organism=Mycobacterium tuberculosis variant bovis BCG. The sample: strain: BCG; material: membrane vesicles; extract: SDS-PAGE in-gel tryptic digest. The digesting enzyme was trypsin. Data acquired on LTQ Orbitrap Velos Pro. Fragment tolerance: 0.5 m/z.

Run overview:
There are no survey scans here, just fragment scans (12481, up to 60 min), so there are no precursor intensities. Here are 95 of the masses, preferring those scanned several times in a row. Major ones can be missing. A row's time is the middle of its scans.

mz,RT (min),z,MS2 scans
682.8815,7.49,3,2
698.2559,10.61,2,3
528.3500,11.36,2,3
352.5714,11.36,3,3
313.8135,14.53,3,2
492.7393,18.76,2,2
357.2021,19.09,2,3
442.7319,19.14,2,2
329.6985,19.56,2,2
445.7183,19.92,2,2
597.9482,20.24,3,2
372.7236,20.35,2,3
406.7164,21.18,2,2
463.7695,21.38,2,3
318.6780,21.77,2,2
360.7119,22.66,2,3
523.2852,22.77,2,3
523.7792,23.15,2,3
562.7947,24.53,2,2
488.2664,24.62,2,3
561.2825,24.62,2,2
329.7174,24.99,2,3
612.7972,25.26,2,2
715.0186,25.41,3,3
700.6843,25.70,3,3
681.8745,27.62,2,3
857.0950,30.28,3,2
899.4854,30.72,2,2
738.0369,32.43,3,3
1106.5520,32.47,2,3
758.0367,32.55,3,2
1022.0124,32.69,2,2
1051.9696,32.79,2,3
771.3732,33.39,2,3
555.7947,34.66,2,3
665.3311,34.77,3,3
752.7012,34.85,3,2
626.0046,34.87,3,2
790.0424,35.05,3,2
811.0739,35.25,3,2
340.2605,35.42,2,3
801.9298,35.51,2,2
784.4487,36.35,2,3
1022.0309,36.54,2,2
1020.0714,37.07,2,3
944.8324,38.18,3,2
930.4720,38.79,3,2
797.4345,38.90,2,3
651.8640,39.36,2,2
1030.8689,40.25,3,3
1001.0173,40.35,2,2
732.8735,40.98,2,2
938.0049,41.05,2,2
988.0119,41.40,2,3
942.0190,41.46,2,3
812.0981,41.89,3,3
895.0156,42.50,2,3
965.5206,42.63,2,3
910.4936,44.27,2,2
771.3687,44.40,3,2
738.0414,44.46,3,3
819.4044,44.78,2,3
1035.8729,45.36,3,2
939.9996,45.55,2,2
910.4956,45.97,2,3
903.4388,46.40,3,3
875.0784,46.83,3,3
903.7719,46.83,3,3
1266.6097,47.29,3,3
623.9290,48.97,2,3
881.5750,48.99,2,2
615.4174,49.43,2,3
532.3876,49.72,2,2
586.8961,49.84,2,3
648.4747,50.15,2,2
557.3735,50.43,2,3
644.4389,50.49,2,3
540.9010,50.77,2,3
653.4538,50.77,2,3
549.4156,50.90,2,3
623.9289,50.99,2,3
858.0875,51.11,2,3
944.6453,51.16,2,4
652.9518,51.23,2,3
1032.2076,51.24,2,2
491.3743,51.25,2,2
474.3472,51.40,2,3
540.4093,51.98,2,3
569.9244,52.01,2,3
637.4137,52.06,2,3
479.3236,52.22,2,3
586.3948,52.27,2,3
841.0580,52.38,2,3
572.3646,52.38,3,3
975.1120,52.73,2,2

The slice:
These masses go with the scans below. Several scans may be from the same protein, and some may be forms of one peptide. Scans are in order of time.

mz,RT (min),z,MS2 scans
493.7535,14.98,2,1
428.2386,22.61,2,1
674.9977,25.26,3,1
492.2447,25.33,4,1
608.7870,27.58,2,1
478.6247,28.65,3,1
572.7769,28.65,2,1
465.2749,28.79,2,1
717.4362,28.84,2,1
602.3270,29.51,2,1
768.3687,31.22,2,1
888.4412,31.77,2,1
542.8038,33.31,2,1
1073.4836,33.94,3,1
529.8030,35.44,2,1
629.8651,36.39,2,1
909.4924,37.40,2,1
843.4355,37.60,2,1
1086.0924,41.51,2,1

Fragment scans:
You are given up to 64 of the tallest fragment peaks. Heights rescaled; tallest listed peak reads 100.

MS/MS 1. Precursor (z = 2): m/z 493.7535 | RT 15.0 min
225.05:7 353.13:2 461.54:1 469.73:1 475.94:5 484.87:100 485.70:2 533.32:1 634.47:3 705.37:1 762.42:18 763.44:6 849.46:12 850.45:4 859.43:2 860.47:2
Explained peaks: [(634.47, "y6"), (762.42, "y8 +GA"), (849.46, "y9 +S"), (225.05, "b2 +HS"), (353.13, "b4 +GA"), (484.87, "parent-H2O^2"), (763.44, "y8 isotope"), (850.45, "y9 isotope")]
Proposed sequence: HSGATTASVR
Probability: 99%
Not ruled out: none in contention
From: Sensor histidine kinase NarS (narS, O53857)

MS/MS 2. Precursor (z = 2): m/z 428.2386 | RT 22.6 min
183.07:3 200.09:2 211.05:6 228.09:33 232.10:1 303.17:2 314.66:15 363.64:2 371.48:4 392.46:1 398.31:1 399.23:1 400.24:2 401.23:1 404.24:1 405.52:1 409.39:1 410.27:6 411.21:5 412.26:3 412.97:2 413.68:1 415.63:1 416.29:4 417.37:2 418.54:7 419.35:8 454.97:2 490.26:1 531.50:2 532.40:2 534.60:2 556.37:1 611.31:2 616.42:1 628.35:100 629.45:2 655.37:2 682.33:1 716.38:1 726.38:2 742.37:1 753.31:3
Explained peaks: [(416.29, "y4"), (628.35, "y6 +PD"), (314.66, "y6^2"), (228.09, "b2 +IN"), (211.05, "b2-NH3"), (419.35, "parent-H2O^2"), (629.45, "y6 isotope")]
Proposed sequence: INPDLAGR
Probability: 99%
Not ruled out: none in contention
From: Possible arylsulfatase AtsD (Aryl-sulfate sulphohydrolase) (Arylsulphatase) (atsD, I6XVW9)

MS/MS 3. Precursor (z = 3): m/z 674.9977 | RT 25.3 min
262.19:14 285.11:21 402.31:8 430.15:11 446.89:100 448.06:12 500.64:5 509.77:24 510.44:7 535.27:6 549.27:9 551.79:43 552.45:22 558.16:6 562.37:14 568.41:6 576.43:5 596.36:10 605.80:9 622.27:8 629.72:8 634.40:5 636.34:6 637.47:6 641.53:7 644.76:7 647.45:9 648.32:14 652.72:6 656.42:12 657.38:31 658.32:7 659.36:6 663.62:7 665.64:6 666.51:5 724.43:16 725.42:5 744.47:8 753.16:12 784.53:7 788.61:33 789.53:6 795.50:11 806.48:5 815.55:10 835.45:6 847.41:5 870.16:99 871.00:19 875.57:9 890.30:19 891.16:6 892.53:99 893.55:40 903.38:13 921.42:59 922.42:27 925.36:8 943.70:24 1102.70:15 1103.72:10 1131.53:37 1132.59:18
Explained peaks: [(402.31, "y3 +QVR"), (596.36, "y4 +H[Carbamidomethyl]"), (724.43, "y6 +GA"), (795.50, "y7 +A"), (892.53, "y8 +P"), (446.89, "y8^2"), (1102.70, "y10 +PL"), (551.79, "y10^2"), (753.16, "y14^2"), (788.61, "y15^2 +A"), (870.16, "y16^2 +Y"), (943.70, "y17^2 +F"), (285.11, "b2 +HF"), (648.32, "b5 +YAE"), (806.48, "b7 +SA"), (921.42, "b8 +D"), (509.77, "b9^2 +P"), (1131.53, "b10 +L"), (875.57, "b16^2"), (925.36, "b17^2 +V"), (903.38, "b8-H2O"), (605.80, "b11-H2O^2"), (725.42, "y6 isotope"), (893.55, "y8 isotope"), (922.42, "b8 isotope"), (1103.72, "y10 isotope"), (1132.59, "b10 isotope")]
Proposed sequence: HFYAESADPLPAGAH[Carbamidomethyl]QVR
Probability: 90%
Not ruled out: none in contention
From: Possible arylsulfatase AtsD (Aryl-sulfate sulphohydrolase) (Arylsulphatase) (atsD, I6XVW9)

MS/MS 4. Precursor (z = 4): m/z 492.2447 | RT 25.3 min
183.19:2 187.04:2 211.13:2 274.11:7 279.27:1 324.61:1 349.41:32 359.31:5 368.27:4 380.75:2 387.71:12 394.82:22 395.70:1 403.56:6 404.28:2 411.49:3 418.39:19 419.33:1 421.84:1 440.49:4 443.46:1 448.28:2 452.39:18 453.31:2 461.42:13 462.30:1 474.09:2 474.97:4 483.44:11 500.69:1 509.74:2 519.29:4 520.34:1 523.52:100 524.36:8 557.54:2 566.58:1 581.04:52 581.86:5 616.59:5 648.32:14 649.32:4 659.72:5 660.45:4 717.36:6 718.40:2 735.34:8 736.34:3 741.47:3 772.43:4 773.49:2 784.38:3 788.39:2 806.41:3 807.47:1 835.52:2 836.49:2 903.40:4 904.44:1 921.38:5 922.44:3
Compared with scan 3, the neutral mass is about 57.02 Da lighter. The peaks in common include that scan's b5, b7 and b8. Moved by the same mass, divided by the ion's charge: scan 3's y8 to 835.52, y8^2 to 418.39, y10^2 to 523.52.
Explained peaks: [(274.11, "y2 +VR"), (835.52, "y8"), (418.39, "y8^2"), (474.97, "y9^2 +L"), (523.52, "y10^2 +P"), (349.41, "y10^3"), (581.04, "y11^2 +D"), (387.71, "y11^3"), (616.59, "y12^2 +A"), (483.44, "y14^3 +ES"), (519.29, "b4"), (648.32, "b5 +E"), (735.34, "b6 +S"), (368.27, "b6^2"), (806.41, "b7 +A"), (921.38, "b8 +D"), (461.42, "b8^2"), (717.36, "b6-H2O"), (394.82, "b7-H2O^2"), (903.40, "b8-H2O"), (452.39, "b8-H2O^2"), (520.34, "b4 isotope"), (649.32, "b5 isotope"), (718.40, "b6-H2O isotope"), (736.34, "b6 isotope"), (807.47, "b7 isotope"), (904.44, "b8-H2O isotope"), (922.44, "b8 isotope")]
Proposed sequence: HFYAESADPLPAGAHQVR
Probability: 99%
Not ruled out: none in contention
From: Possible arylsulfatase AtsD (Aryl-sulfate sulphohydrolase) (Arylsulphatase) (atsD, I6XVW9)

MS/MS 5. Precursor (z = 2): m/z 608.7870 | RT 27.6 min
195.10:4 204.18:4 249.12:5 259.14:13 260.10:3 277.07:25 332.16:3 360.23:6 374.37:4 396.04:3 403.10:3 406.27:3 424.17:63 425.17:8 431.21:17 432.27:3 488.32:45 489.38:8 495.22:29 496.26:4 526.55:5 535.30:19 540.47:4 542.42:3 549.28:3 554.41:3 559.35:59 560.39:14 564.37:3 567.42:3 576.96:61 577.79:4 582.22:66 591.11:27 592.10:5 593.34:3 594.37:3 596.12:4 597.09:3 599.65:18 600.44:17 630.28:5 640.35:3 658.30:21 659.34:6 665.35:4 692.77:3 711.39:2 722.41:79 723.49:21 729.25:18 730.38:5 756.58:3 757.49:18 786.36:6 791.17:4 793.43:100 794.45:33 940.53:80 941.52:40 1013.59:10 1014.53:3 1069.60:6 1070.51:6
Explained peaks: [(204.18, "y2 +GK"), (374.37, "y4 +GL"), (431.21, "y5 +G"), (488.32, "y6 +G"), (559.35, "y7 +A"), (722.41, "y8 +Y"), (793.43, "y9 +A"), (940.53, "y10 +F"), (1069.60, "y11 +E"), (535.30, "y11^2"), (277.07, "b2 +M[Oxidation]E"), (424.17, "b3 +F"), (495.22, "b4 +A"), (658.30, "b5 +Y"), (729.25, "b6 +A"), (786.36, "b7 +G"), (1013.59, "b10 +GGL"), (1070.51, "b11 +G"), (259.14, "b2-H2O"), (406.27, "b3-H2O"), (640.35, "b5-H2O"), (711.39, "b6-H2O"), (249.12, "a2"), (630.28, "a5"), (599.65, "parent-H2O^2"), (425.17, "b3 isotope"), (432.27, "y5 isotope"), (489.38, "y6 isotope"), (496.26, "b4 isotope"), (560.39, "y7 isotope"), (659.34, "b5 isotope"), (723.49, "y8 isotope"), (730.38, "b6 isotope"), (794.45, "y9 isotope"), (941.52, "y10 isotope"), (1014.53, "b10 isotope")]
Proposed sequence: M[Oxidation]EFAYAGGGLGK
Probability: 99%
Not ruled out: none in contention
From: Possible arylsulfatase AtsD (Aryl-sulfate sulphohydrolase) (Arylsulphatase) (atsD, I6XVW9)

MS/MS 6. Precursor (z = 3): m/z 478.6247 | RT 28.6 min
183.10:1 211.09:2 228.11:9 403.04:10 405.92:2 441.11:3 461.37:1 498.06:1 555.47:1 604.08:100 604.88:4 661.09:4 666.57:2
Explained peaks: [(604.08, "y11^2"), (403.04, "y11^3"), (661.09, "y12^2 +N"), (228.11, "b2 +IN")]
Proposed sequence: INPDLAGRPVLIR
Probability: 99%
Not ruled out: none in contention
From: Possible arylsulfatase AtsD (Aryl-sulfate sulphohydrolase) (Arylsulphatase) (atsD, I6XVW9)

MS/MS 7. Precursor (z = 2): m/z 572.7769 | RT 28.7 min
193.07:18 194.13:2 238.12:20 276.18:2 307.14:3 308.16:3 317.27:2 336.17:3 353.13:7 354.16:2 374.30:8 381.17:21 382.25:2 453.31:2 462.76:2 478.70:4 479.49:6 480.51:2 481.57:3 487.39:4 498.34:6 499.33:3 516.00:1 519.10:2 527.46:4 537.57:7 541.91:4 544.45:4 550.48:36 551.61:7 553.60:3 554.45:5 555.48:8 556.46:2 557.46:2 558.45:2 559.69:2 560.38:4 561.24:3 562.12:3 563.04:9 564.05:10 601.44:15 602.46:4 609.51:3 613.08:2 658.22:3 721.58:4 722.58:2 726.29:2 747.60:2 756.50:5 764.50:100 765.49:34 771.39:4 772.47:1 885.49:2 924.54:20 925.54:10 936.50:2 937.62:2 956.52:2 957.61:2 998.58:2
Explained peaks: [(317.27, "y3 +GIK"), (374.30, "y4 +G"), (487.39, "y5 +L"), (601.44, "y6 +N"), (764.50, "y7 +Y"), (924.54, "y8 +C[Carbamidomethyl]"), (381.17, "b2 +[Carbamidomethyl]-YC[Carbamidomethyl]"), (658.22, "b4 +YN"), (771.39, "b5 +L"), (193.07, "a1"), (353.13, "a2"), (564.05, "parent-H2O^2"), (382.25, "b2 isotope"), (602.46, "y6 isotope"), (765.49, "y7 isotope"), (772.47, "b5 isotope"), (925.54, "y8 isotope")]
Proposed sequence: [Carbamidomethyl]-YC[Carbamidomethyl]YNLGGIK
Probability: 85%
Not ruled out: something else (prob. 15%)
From: Possible arylsulfatase AtsD (Aryl-sulfate sulphohydrolase) (Arylsulphatase) (atsD, I6XVW9)

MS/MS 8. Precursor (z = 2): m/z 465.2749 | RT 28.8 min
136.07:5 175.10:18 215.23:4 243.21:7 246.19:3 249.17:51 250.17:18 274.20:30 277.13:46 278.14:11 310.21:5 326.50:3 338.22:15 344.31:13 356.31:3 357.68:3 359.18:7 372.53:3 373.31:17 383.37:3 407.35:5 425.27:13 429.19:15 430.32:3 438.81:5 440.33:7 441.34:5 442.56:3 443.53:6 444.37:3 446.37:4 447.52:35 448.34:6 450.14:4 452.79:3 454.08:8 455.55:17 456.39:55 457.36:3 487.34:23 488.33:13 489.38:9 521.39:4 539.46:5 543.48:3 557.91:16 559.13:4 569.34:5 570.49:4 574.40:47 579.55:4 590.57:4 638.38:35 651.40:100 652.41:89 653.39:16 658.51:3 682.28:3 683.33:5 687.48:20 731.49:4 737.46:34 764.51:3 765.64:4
Explained peaks: [(175.10, "y1 +R"), (274.20, "y2 +V"), (373.31, "y3 +V"), (487.34, "y4 +N"), (574.40, "y5 +S"), (687.48, "y6 +L"), (344.31, "y6^2"), (243.21, "b2 +EL"), (338.22, "b3-H2O"), (425.27, "b4-H2O"), (638.38, "b6-H2O"), (737.46, "b7-H2O"), (215.23, "a2"), (456.39, "parent-H2O^2")]
Proposed sequence: ELLSNVVR
Probability: 99%
Not ruled out: none in contention
From: Sensor histidine kinase NarS (narS, O53857)

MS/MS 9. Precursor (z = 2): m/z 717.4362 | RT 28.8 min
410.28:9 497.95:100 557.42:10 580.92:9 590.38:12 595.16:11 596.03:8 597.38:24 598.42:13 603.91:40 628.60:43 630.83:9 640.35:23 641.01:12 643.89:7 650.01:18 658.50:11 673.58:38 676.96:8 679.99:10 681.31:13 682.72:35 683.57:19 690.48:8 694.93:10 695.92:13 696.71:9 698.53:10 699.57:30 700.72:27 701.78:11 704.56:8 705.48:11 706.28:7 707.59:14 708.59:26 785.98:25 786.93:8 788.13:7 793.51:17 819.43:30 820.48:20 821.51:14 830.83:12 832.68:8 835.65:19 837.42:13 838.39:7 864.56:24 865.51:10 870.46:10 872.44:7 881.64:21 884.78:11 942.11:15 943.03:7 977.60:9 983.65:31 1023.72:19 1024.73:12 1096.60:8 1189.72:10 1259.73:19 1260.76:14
Explained peaks: [(597.38, "y5"), (881.64, "y8 +AGR"), (497.95, "y9^2 +L"), (603.91, "y11^2 +PD"), (681.31, "b7"), (837.42, "b8 +R"), (1259.73, "b12"), (793.51, "y7-NH3"), (864.56, "y8-NH3"), (977.60, "y9-NH3"), (1189.72, "y11-NH3"), (819.43, "b8-H2O"), (708.59, "parent-H2O^2"), (820.48, "b8-H2O isotope"), (838.39, "b8 isotope"), (865.51, "y8-NH3 isotope"), (1260.76, "b12 isotope")]
Proposed sequence: INPDLAGRPVLIR
Probability: 99%
Not ruled out: none in contention
From: Possible arylsulfatase AtsD (Aryl-sulfate sulphohydrolase) (Arylsulphatase) (atsD, I6XVW9)

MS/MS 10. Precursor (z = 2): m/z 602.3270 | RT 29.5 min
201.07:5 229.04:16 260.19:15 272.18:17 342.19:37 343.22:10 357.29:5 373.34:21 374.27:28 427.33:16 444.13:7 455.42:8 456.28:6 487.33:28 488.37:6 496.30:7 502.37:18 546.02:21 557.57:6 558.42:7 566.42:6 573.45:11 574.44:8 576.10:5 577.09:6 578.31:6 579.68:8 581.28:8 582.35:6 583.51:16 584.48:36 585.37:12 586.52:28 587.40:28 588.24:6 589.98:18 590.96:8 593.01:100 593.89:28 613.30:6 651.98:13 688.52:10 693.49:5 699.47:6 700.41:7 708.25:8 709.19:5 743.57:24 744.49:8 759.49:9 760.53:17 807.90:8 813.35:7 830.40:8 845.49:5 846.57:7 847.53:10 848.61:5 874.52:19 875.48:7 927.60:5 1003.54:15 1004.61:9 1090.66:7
Explained peaks: [(260.19, "y2 +LK"), (374.27, "y3 +N"), (487.33, "y4 +L"), (586.52, "y5 +V"), (760.53, "y6 +C[Propionamide]"), (874.52, "y7 +N"), (1003.54, "y8 +E"), (502.37, "y8^2"), (1090.66, "y9 +S"), (546.02, "y9^2"), (201.07, "b2 +LS"), (444.13, "b4 +EN"), (830.40, "b7 +C[Propionamide]VL"), (357.29, "y3-NH3"), (427.33, "b4-NH3"), (699.47, "b6-H2O"), (700.41, "b6-NH3"), (813.35, "b7-NH3"), (927.60, "b8-NH3"), (593.01, "parent-H2O^2"), (488.37, "y4 isotope"), (875.48, "y7 isotope"), (1004.61, "y8 isotope")]
Proposed sequence: LSENC[Propionamide]VLNLK
Probability: 90%
Not ruled out: none in contention
From: Possible arylsulfatase AtsD (Aryl-sulfate sulphohydrolase) (Arylsulphatase) (atsD, I6XVW9)

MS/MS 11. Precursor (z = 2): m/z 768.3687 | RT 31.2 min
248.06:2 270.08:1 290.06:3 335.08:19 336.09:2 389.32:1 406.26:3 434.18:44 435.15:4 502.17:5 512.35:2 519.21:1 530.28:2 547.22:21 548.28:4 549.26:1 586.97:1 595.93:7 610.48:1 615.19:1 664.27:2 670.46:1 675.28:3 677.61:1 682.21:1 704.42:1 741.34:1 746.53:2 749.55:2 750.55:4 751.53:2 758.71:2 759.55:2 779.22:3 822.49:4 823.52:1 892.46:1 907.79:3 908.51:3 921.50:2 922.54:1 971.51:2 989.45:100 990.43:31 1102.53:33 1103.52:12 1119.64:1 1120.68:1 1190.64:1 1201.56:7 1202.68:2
Explained peaks: [(779.22, "y7"), (989.45, "y9 +PL"), (1102.53, "y10 +L"), (1201.56, "y11 +V"), (335.08, "b2 +[Carbamidomethyl]-YN"), (547.22, "b4 +VL"), (530.28, "b4-NH3"), (406.26, "a3"), (434.18, "y4 or b3"), (759.55, "parent-H2O^2"), (548.28, "b4 isotope"), (990.43, "y9 isotope"), (1103.52, "y10 isotope"), (1202.68, "y11 isotope")]
Proposed sequence: [Carbamidomethyl]-YNVLPLDDDTASR
Probability: 70%
Not ruled out: something else (prob. 30%)
From: Possible arylsulfatase AtsD (Aryl-sulfate sulphohydrolase) (Arylsulphatase) (atsD, I6XVW9), if the peptide is right

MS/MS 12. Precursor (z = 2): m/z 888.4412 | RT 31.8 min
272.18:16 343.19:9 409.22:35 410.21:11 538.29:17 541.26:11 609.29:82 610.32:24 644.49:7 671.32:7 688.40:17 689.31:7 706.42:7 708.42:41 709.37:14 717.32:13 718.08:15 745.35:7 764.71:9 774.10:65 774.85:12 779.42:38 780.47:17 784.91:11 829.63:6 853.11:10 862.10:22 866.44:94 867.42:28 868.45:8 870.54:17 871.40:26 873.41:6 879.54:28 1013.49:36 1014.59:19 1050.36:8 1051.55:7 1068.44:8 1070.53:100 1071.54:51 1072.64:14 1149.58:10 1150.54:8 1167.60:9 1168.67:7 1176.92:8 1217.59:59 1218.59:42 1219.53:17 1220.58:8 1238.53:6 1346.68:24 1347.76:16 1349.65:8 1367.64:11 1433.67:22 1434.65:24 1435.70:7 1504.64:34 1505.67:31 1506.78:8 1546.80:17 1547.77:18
Explained peaks: [(272.18, "y2 +PR"), (409.22, "y3 +H"), (538.29, "y4 +E"), (609.29, "y5 +A"), (708.42, "y6 +V"), (779.42, "y7 +A"), (866.44, "y8 +S"), (1013.49, "y9 +F"), (1070.53, "y10 +G"), (1217.59, "y11 +F"), (1346.68, "y12 +E"), (1433.67, "y13 +S"), (717.32, "y13^2"), (1546.80, "y14 +L"), (774.10, "y14^2"), (343.19, "b3 +TQL"), (706.42, "b6 +SEF"), (1068.44, "b10"), (1167.60, "b11 +V"), (1238.53, "b12 +A"), (1367.64, "b13 +E"), (1504.64, "b14 +H"), (541.26, "b5-H2O"), (688.40, "b6-H2O"), (745.35, "b7-H2O"), (1050.36, "b10-H2O"), (1149.58, "b11-H2O"), (1349.65, "b13-H2O"), (879.54, "parent-H2O^2"), (410.21, "y3 isotope"), (610.32, "y5 isotope"), (709.37, "y6 isotope"), (780.47, "y7 isotope"), (867.42, "y8 isotope"), (1014.59, "y9 isotope"), (1071.54, "y10 isotope"), (1168.67, "b11 isotope"), (1218.59, "y11 isotope"), (1347.76, "y12 isotope"), (1434.65, "y13 isotope"), (1505.67, "b14 isotope"), (1547.77, "y14 isotope")]
Proposed sequence: TQLSEFGFSAVAEHPR
Probability: 99%
Not ruled out: none in contention
From: Putative amidase AmiC (amiC, P9WQ95)

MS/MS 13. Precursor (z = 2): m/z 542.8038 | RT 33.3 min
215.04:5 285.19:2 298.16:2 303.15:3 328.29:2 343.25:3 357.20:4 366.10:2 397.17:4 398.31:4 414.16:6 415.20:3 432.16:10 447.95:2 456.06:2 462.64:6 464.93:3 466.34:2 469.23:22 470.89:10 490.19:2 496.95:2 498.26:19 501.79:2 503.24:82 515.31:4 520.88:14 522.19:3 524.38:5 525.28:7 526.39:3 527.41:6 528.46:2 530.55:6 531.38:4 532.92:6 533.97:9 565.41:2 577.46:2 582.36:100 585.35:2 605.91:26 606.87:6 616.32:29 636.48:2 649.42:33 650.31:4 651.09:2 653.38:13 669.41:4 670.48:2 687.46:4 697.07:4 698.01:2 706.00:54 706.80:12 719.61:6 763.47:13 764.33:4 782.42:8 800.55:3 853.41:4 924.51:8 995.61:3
Explained peaks: [(303.15, "y4"), (432.16, "y5 +E"), (503.24, "y6 +A"), (616.32, "y7 +I"), (687.46, "y8 +A"), (800.55, "y9 +L"), (469.23, "b5"), (582.36, "b6 +I"), (653.38, "b7 +A"), (853.41, "b9 +EA"), (924.51, "b10 +A"), (995.61, "b11 +A"), (414.16, "y5-H2O"), (669.41, "y8-H2O"), (565.41, "b6-NH3"), (533.97, "parent-H2O^2"), (670.48, "y8-H2O isotope")]
Proposed sequence: GVQLAIAEAAAA
Probability: 99%
Not ruled out: none in contention
From: Possible arylsulfatase AtsD (Aryl-sulfate sulphohydrolase) (Arylsulphatase) (atsD, I6XVW9)

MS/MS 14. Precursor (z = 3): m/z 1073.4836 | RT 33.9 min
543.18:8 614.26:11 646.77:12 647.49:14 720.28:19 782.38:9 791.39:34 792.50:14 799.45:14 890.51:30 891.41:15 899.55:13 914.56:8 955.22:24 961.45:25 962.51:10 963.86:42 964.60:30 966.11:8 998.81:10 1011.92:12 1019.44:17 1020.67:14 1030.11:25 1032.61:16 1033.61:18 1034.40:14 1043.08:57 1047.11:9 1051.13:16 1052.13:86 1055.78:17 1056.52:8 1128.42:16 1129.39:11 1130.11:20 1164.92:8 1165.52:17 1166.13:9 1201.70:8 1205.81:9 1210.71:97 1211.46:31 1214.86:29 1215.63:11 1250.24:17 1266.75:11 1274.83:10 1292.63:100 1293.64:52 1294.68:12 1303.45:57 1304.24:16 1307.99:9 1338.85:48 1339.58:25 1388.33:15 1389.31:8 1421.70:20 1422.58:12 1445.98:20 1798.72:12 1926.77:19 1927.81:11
Explained peaks: [(720.28, "y6"), (791.39, "y7 +A"), (890.51, "y8 +V"), (961.45, "y9 +A"), (1032.61, "y10 +A"), (1292.63, "y12 +PY"), (646.77, "y12^2"), (1421.70, "y13 +E"), (1210.71, "y22^2"), (1274.83, "y23^2 +Q"), (1303.45, "y24^2 +G"), (1338.85, "y25^2 +A"), (1388.33, "y26^2 +V"), (1445.98, "y27^2 +D"), (543.18, "b5"), (614.26, "b6 +A"), (799.45, "b8 +GQ"), (899.55, "b17^2"), (1926.77, "b18 +E"), (963.86, "b18^2"), (1164.92, "b22^2"), (1214.86, "b23^2 +V"), (1250.24, "b24^2 +A"), (1307.99, "b25^2 +D"), (1201.70, "y22-H2O^2"), (782.38, "b8-NH3"), (792.50, "y7 isotope"), (891.41, "y8 isotope"), (962.51, "y9 isotope"), (1293.64, "y12 isotope"), (1422.58, "y13 isotope"), (1927.81, "b18 isotope")]
Proposed sequence: DNVDVAGQPSM[Oxidation]HGTDAWEPYAAVADSEITR
Probability: 98%
Not ruled out: none in contention
From: Putative amidase AmiC (amiC, P9WQ95)

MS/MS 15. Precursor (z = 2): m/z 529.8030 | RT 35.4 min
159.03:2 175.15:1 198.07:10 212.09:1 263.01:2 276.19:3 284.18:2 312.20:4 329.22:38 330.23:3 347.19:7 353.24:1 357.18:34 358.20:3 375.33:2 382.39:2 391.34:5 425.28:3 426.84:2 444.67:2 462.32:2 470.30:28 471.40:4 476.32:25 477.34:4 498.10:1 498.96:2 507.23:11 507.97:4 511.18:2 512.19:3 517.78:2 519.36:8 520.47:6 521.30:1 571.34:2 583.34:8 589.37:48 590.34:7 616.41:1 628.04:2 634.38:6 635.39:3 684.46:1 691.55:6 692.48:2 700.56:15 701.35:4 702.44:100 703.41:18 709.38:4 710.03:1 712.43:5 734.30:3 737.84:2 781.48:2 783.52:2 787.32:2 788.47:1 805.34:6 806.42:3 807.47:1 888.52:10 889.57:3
Explained peaks: [(175.15, "y1 +R"), (276.19, "y2 +T"), (347.19, "y3 +A"), (476.32, "y4 +E"), (589.37, "y5 +I"), (702.44, "y6 +L"), (888.52, "y7 +W"), (357.18, "b2 +[Carbamidomethyl]-LW"), (470.30, "b3 +L"), (583.34, "b4 +I"), (712.43, "b5 +E"), (783.52, "b6 +A"), (571.34, "y5-H2O"), (329.22, "a2"), (159.03, "immonium W"), (358.20, "b2 isotope"), (471.40, "b3 isotope"), (477.34, "y4 isotope"), (590.34, "y5 isotope"), (703.41, "y6 isotope"), (889.57, "y7 isotope")]
Proposed sequence: [Carbamidomethyl]-LWLIEATR
Probability: 90%
Not ruled out: none in contention
From: Possible arylsulfatase AtsD (Aryl-sulfate sulphohydrolase) (Arylsulphatase) (atsD, I6XVW9)

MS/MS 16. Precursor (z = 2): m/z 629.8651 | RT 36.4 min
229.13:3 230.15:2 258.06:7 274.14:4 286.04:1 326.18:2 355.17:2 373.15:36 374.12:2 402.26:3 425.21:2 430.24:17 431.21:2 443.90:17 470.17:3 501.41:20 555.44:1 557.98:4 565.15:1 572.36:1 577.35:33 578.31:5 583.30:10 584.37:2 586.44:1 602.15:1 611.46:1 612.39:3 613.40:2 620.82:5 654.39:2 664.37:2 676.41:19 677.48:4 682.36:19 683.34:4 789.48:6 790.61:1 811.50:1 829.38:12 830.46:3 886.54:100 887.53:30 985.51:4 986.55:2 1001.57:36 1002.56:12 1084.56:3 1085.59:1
Explained peaks: [(274.14, "y2 +VR"), (430.24, "y4 +GV"), (577.35, "y5 +F"), (676.41, "y6 +V"), (789.48, "y7 +I"), (886.54, "y8 +P"), (443.90, "y8^2"), (1001.57, "y9 +D"), (501.41, "y9^2"), (557.98, "y10^2 +I"), (258.06, "b3 +SGI"), (470.17, "b5 +DP"), (583.30, "b6 +I"), (682.36, "b7 +V"), (829.38, "b8 +F"), (985.51, "b10 +GV"), (1084.56, "b11 +V"), (664.37, "b7-H2O"), (373.15, "b4 or y3"), (620.82, "parent-H2O^2"), (431.21, "y4 isotope"), (578.31, "y5 isotope"), (584.37, "b6 isotope"), (677.48, "y6 isotope"), (683.34, "b7 isotope"), (790.61, "y7 isotope"), (830.46, "b8 isotope"), (887.53, "y8 isotope"), (986.55, "b10 isotope"), (1002.56, "y9 isotope"), (1085.59, "b11 isotope")]
Proposed sequence: SGIDPIVFGVVR
Probability: 99%
Not ruled out: none in contention
From: Sensor histidine kinase NarS (narS, O53857)

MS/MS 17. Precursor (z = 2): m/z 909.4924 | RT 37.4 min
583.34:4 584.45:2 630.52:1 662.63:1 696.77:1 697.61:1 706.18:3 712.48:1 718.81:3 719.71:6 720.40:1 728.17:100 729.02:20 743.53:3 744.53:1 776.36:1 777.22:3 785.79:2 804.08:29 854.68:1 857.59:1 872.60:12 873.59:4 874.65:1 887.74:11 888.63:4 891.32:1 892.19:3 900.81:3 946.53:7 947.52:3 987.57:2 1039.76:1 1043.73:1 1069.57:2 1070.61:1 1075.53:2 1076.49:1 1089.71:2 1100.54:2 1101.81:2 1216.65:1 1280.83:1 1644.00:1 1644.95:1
Explained peaks: [(743.53, "y7"), (872.60, "y8 +E"), (987.57, "y9 +D"), (1100.54, "y10 +L"), (728.17, "y13^2 +PTR"), (946.53, "b8"), (1075.53, "b9 +E"), (744.53, "y7 isotope"), (873.59, "y8 isotope"), (947.52, "b8 isotope"), (1076.49, "b9 isotope")]
Proposed sequence: TFDPTRLDELTLGLAR
Probability: 99%
Not ruled out: none in contention
From: Putative amidase AmiC (amiC, P9WQ95)

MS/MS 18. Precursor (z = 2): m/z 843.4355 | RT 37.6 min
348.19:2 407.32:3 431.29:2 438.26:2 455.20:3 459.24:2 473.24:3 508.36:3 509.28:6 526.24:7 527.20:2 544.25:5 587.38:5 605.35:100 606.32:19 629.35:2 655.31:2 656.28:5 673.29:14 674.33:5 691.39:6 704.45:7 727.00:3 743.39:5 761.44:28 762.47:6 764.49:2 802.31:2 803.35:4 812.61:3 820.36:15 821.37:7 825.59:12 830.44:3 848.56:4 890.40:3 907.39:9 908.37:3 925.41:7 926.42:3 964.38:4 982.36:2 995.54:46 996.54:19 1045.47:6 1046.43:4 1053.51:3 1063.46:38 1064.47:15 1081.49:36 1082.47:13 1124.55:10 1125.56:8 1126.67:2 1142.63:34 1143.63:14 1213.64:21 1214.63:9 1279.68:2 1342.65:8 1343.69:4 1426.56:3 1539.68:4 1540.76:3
Explained peaks: [(407.32, "y3 +FIK"), (508.36, "y4 +T"), (605.35, "y5 +P"), (704.45, "y6 +V"), (761.44, "y7 +G"), (848.56, "y8 +S"), (995.54, "y9 +F"), (1142.63, "y10 +F"), (1213.64, "y11 +A"), (1342.65, "y12 +E"), (473.24, "b5"), (544.25, "b6 +A"), (691.39, "b7 +F"), (925.41, "b9 +FS"), (982.36, "b10 +G"), (1081.49, "b11 +V"), (1279.68, "b13 +PT"), (1426.56, "b14 +F"), (1539.68, "b15 +I"), (587.38, "y5-H2O"), (743.39, "y7-H2O"), (830.44, "y8-H2O"), (1124.55, "y10-H2O"), (455.20, "b5-H2O"), (526.24, "b6-H2O"), (673.29, "b7-H2O"), (820.36, "b8-H2O"), (907.39, "b9-H2O"), (964.38, "b10-H2O"), (1063.46, "b11-H2O"), (1053.51, "a11"), (606.32, "y5 isotope"), (762.47, "y7 isotope"), (926.42, "b9 isotope"), (996.54, "y9 isotope"), (1082.47, "b11 isotope"), (1143.63, "y10 isotope"), (1214.63, "y11 isotope"), (1343.69, "y12 isotope"), (1540.76, "b15 isotope")]
Proposed sequence: GTGQEAFFSGVPTFIK
Probability: 99%
Not ruled out: none in contention
From: Putative amidase AmiC (amiC, P9WQ95)

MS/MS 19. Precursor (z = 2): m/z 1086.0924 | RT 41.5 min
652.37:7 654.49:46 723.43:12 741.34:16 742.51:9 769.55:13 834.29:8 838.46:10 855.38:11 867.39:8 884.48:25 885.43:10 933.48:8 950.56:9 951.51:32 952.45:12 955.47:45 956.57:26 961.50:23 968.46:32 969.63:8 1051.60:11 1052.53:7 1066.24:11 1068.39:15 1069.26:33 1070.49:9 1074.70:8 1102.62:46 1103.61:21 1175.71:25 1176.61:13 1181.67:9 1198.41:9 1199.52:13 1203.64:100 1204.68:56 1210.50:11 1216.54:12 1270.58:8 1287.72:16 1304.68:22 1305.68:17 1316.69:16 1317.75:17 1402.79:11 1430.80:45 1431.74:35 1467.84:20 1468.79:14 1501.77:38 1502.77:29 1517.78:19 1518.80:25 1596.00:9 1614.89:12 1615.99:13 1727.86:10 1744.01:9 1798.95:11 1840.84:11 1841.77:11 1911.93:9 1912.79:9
Explained peaks: [(654.49, "y6"), (769.55, "y7 +D"), (884.48, "y8 +D"), (955.47, "y9 +A"), (1102.62, "y10 +F"), (1203.64, "y11 +T"), (1316.69, "y12 +L"), (1430.80, "y13 +N"), (1501.77, "y14 +A"), (1614.89, "y15 +L"), (1744.01, "y16 +E"), (741.34, "b8"), (855.38, "b9 +N"), (968.46, "b10 +L"), (1216.54, "b12 +TF"), (1287.72, "b13 +A"), (1402.79, "b14 +D"), (1517.78, "b15 +D"), (1798.95, "b18 +PAL"), (1911.93, "b19 +L"), (867.39, "y8-NH3"), (652.37, "b7-H2O"), (723.43, "b8-H2O"), (838.46, "b9-NH3"), (950.56, "b10-H2O"), (1051.60, "b11-H2O"), (1199.52, "b12-NH3"), (1270.58, "b13-NH3"), (742.51, "b8 isotope"), (885.43, "y8 isotope"), (956.57, "y9 isotope"), (969.63, "b10 isotope"), (1103.61, "y10 isotope"), (1204.68, "y11 isotope"), (1431.74, "y13 isotope"), (1502.77, "y14 isotope"), (1615.99, "y15 isotope"), (1912.79, "b19 isotope")]
Proposed sequence: GLGEAELANLTFADDPALLLK
Probability: 90%
Not ruled out: none in contention
From: UDP-glucose 4-epimerase GalE4 (galE4_1, A0AB33STV4)

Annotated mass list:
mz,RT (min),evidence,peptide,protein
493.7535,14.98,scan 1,HSGATTASVR,narS
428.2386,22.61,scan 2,INPDLAGR,atsD
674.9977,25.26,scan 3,HFYAESADPLPAGAH[Carbamidomethyl]QVR,atsD
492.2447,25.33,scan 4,HFYAESADPLPAGAHQVR,atsD
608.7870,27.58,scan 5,M[Oxidation]EFAYAGGGLGK,atsD
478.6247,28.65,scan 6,INPDLAGRPVLIR,atsD
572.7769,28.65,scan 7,[Carbamidomethyl]-YC[Carbamidomethyl]YNLGGIK,atsD
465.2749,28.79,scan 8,ELLSNVVR,narS
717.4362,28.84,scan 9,INPDLAGRPVLIR,atsD
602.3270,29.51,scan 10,LSENC[Propionamide]VLNLK,atsD
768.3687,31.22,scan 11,[Carbamidomethyl]-YNVLPLDDDTASR (uncertain),"atsD, if the peptide is right"
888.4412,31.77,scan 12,TQLSEFGFSAVAEHPR,amiC
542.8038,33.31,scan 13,GVQLAIAEAAAA,atsD
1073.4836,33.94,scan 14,DNVDVAGQPSM[Oxidation]HGTDAWEPYAAVADSEITR,amiC
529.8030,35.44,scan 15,[Carbamidomethyl]-LWLIEATR,atsD
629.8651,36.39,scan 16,SGIDPIVFGVVR,narS
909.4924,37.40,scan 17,TFDPTRLDELTLGLAR,amiC
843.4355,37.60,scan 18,GTGQEAFFSGVPTFIK,amiC
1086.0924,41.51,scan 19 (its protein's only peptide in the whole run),GLGEAELANLTFADDPALLLK,UDP-glucose 4-epimerase GalE4 (A0AB33STV4) (rests on one peptide)

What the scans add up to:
- Scans 1, 8 and 16: 3 peptides of Sensor histidine kinase NarS (narS, O53857). These scans cover residues 328-357 of its 425 residues.
- Scans 2, 3, 4, 5, 6, 7, 9, 10, 13 and 15: 8 peptides of Possible arylsulfatase AtsD (Aryl-sulfate sulphohydrolase) (Arylsulphatase) (atsD, I6XVW9). These scans cover residues 564-571, 585-597, 610-619, 661-699 and 758-769 of its 787 residues. Scan 11 may belong here too.
- Scans 12, 14, 17 and 18: 4 peptides of Putative amidase AmiC (amiC, P9WQ95). These scans cover residues 67-112, 125-140 and 330-345 of its 473 residues.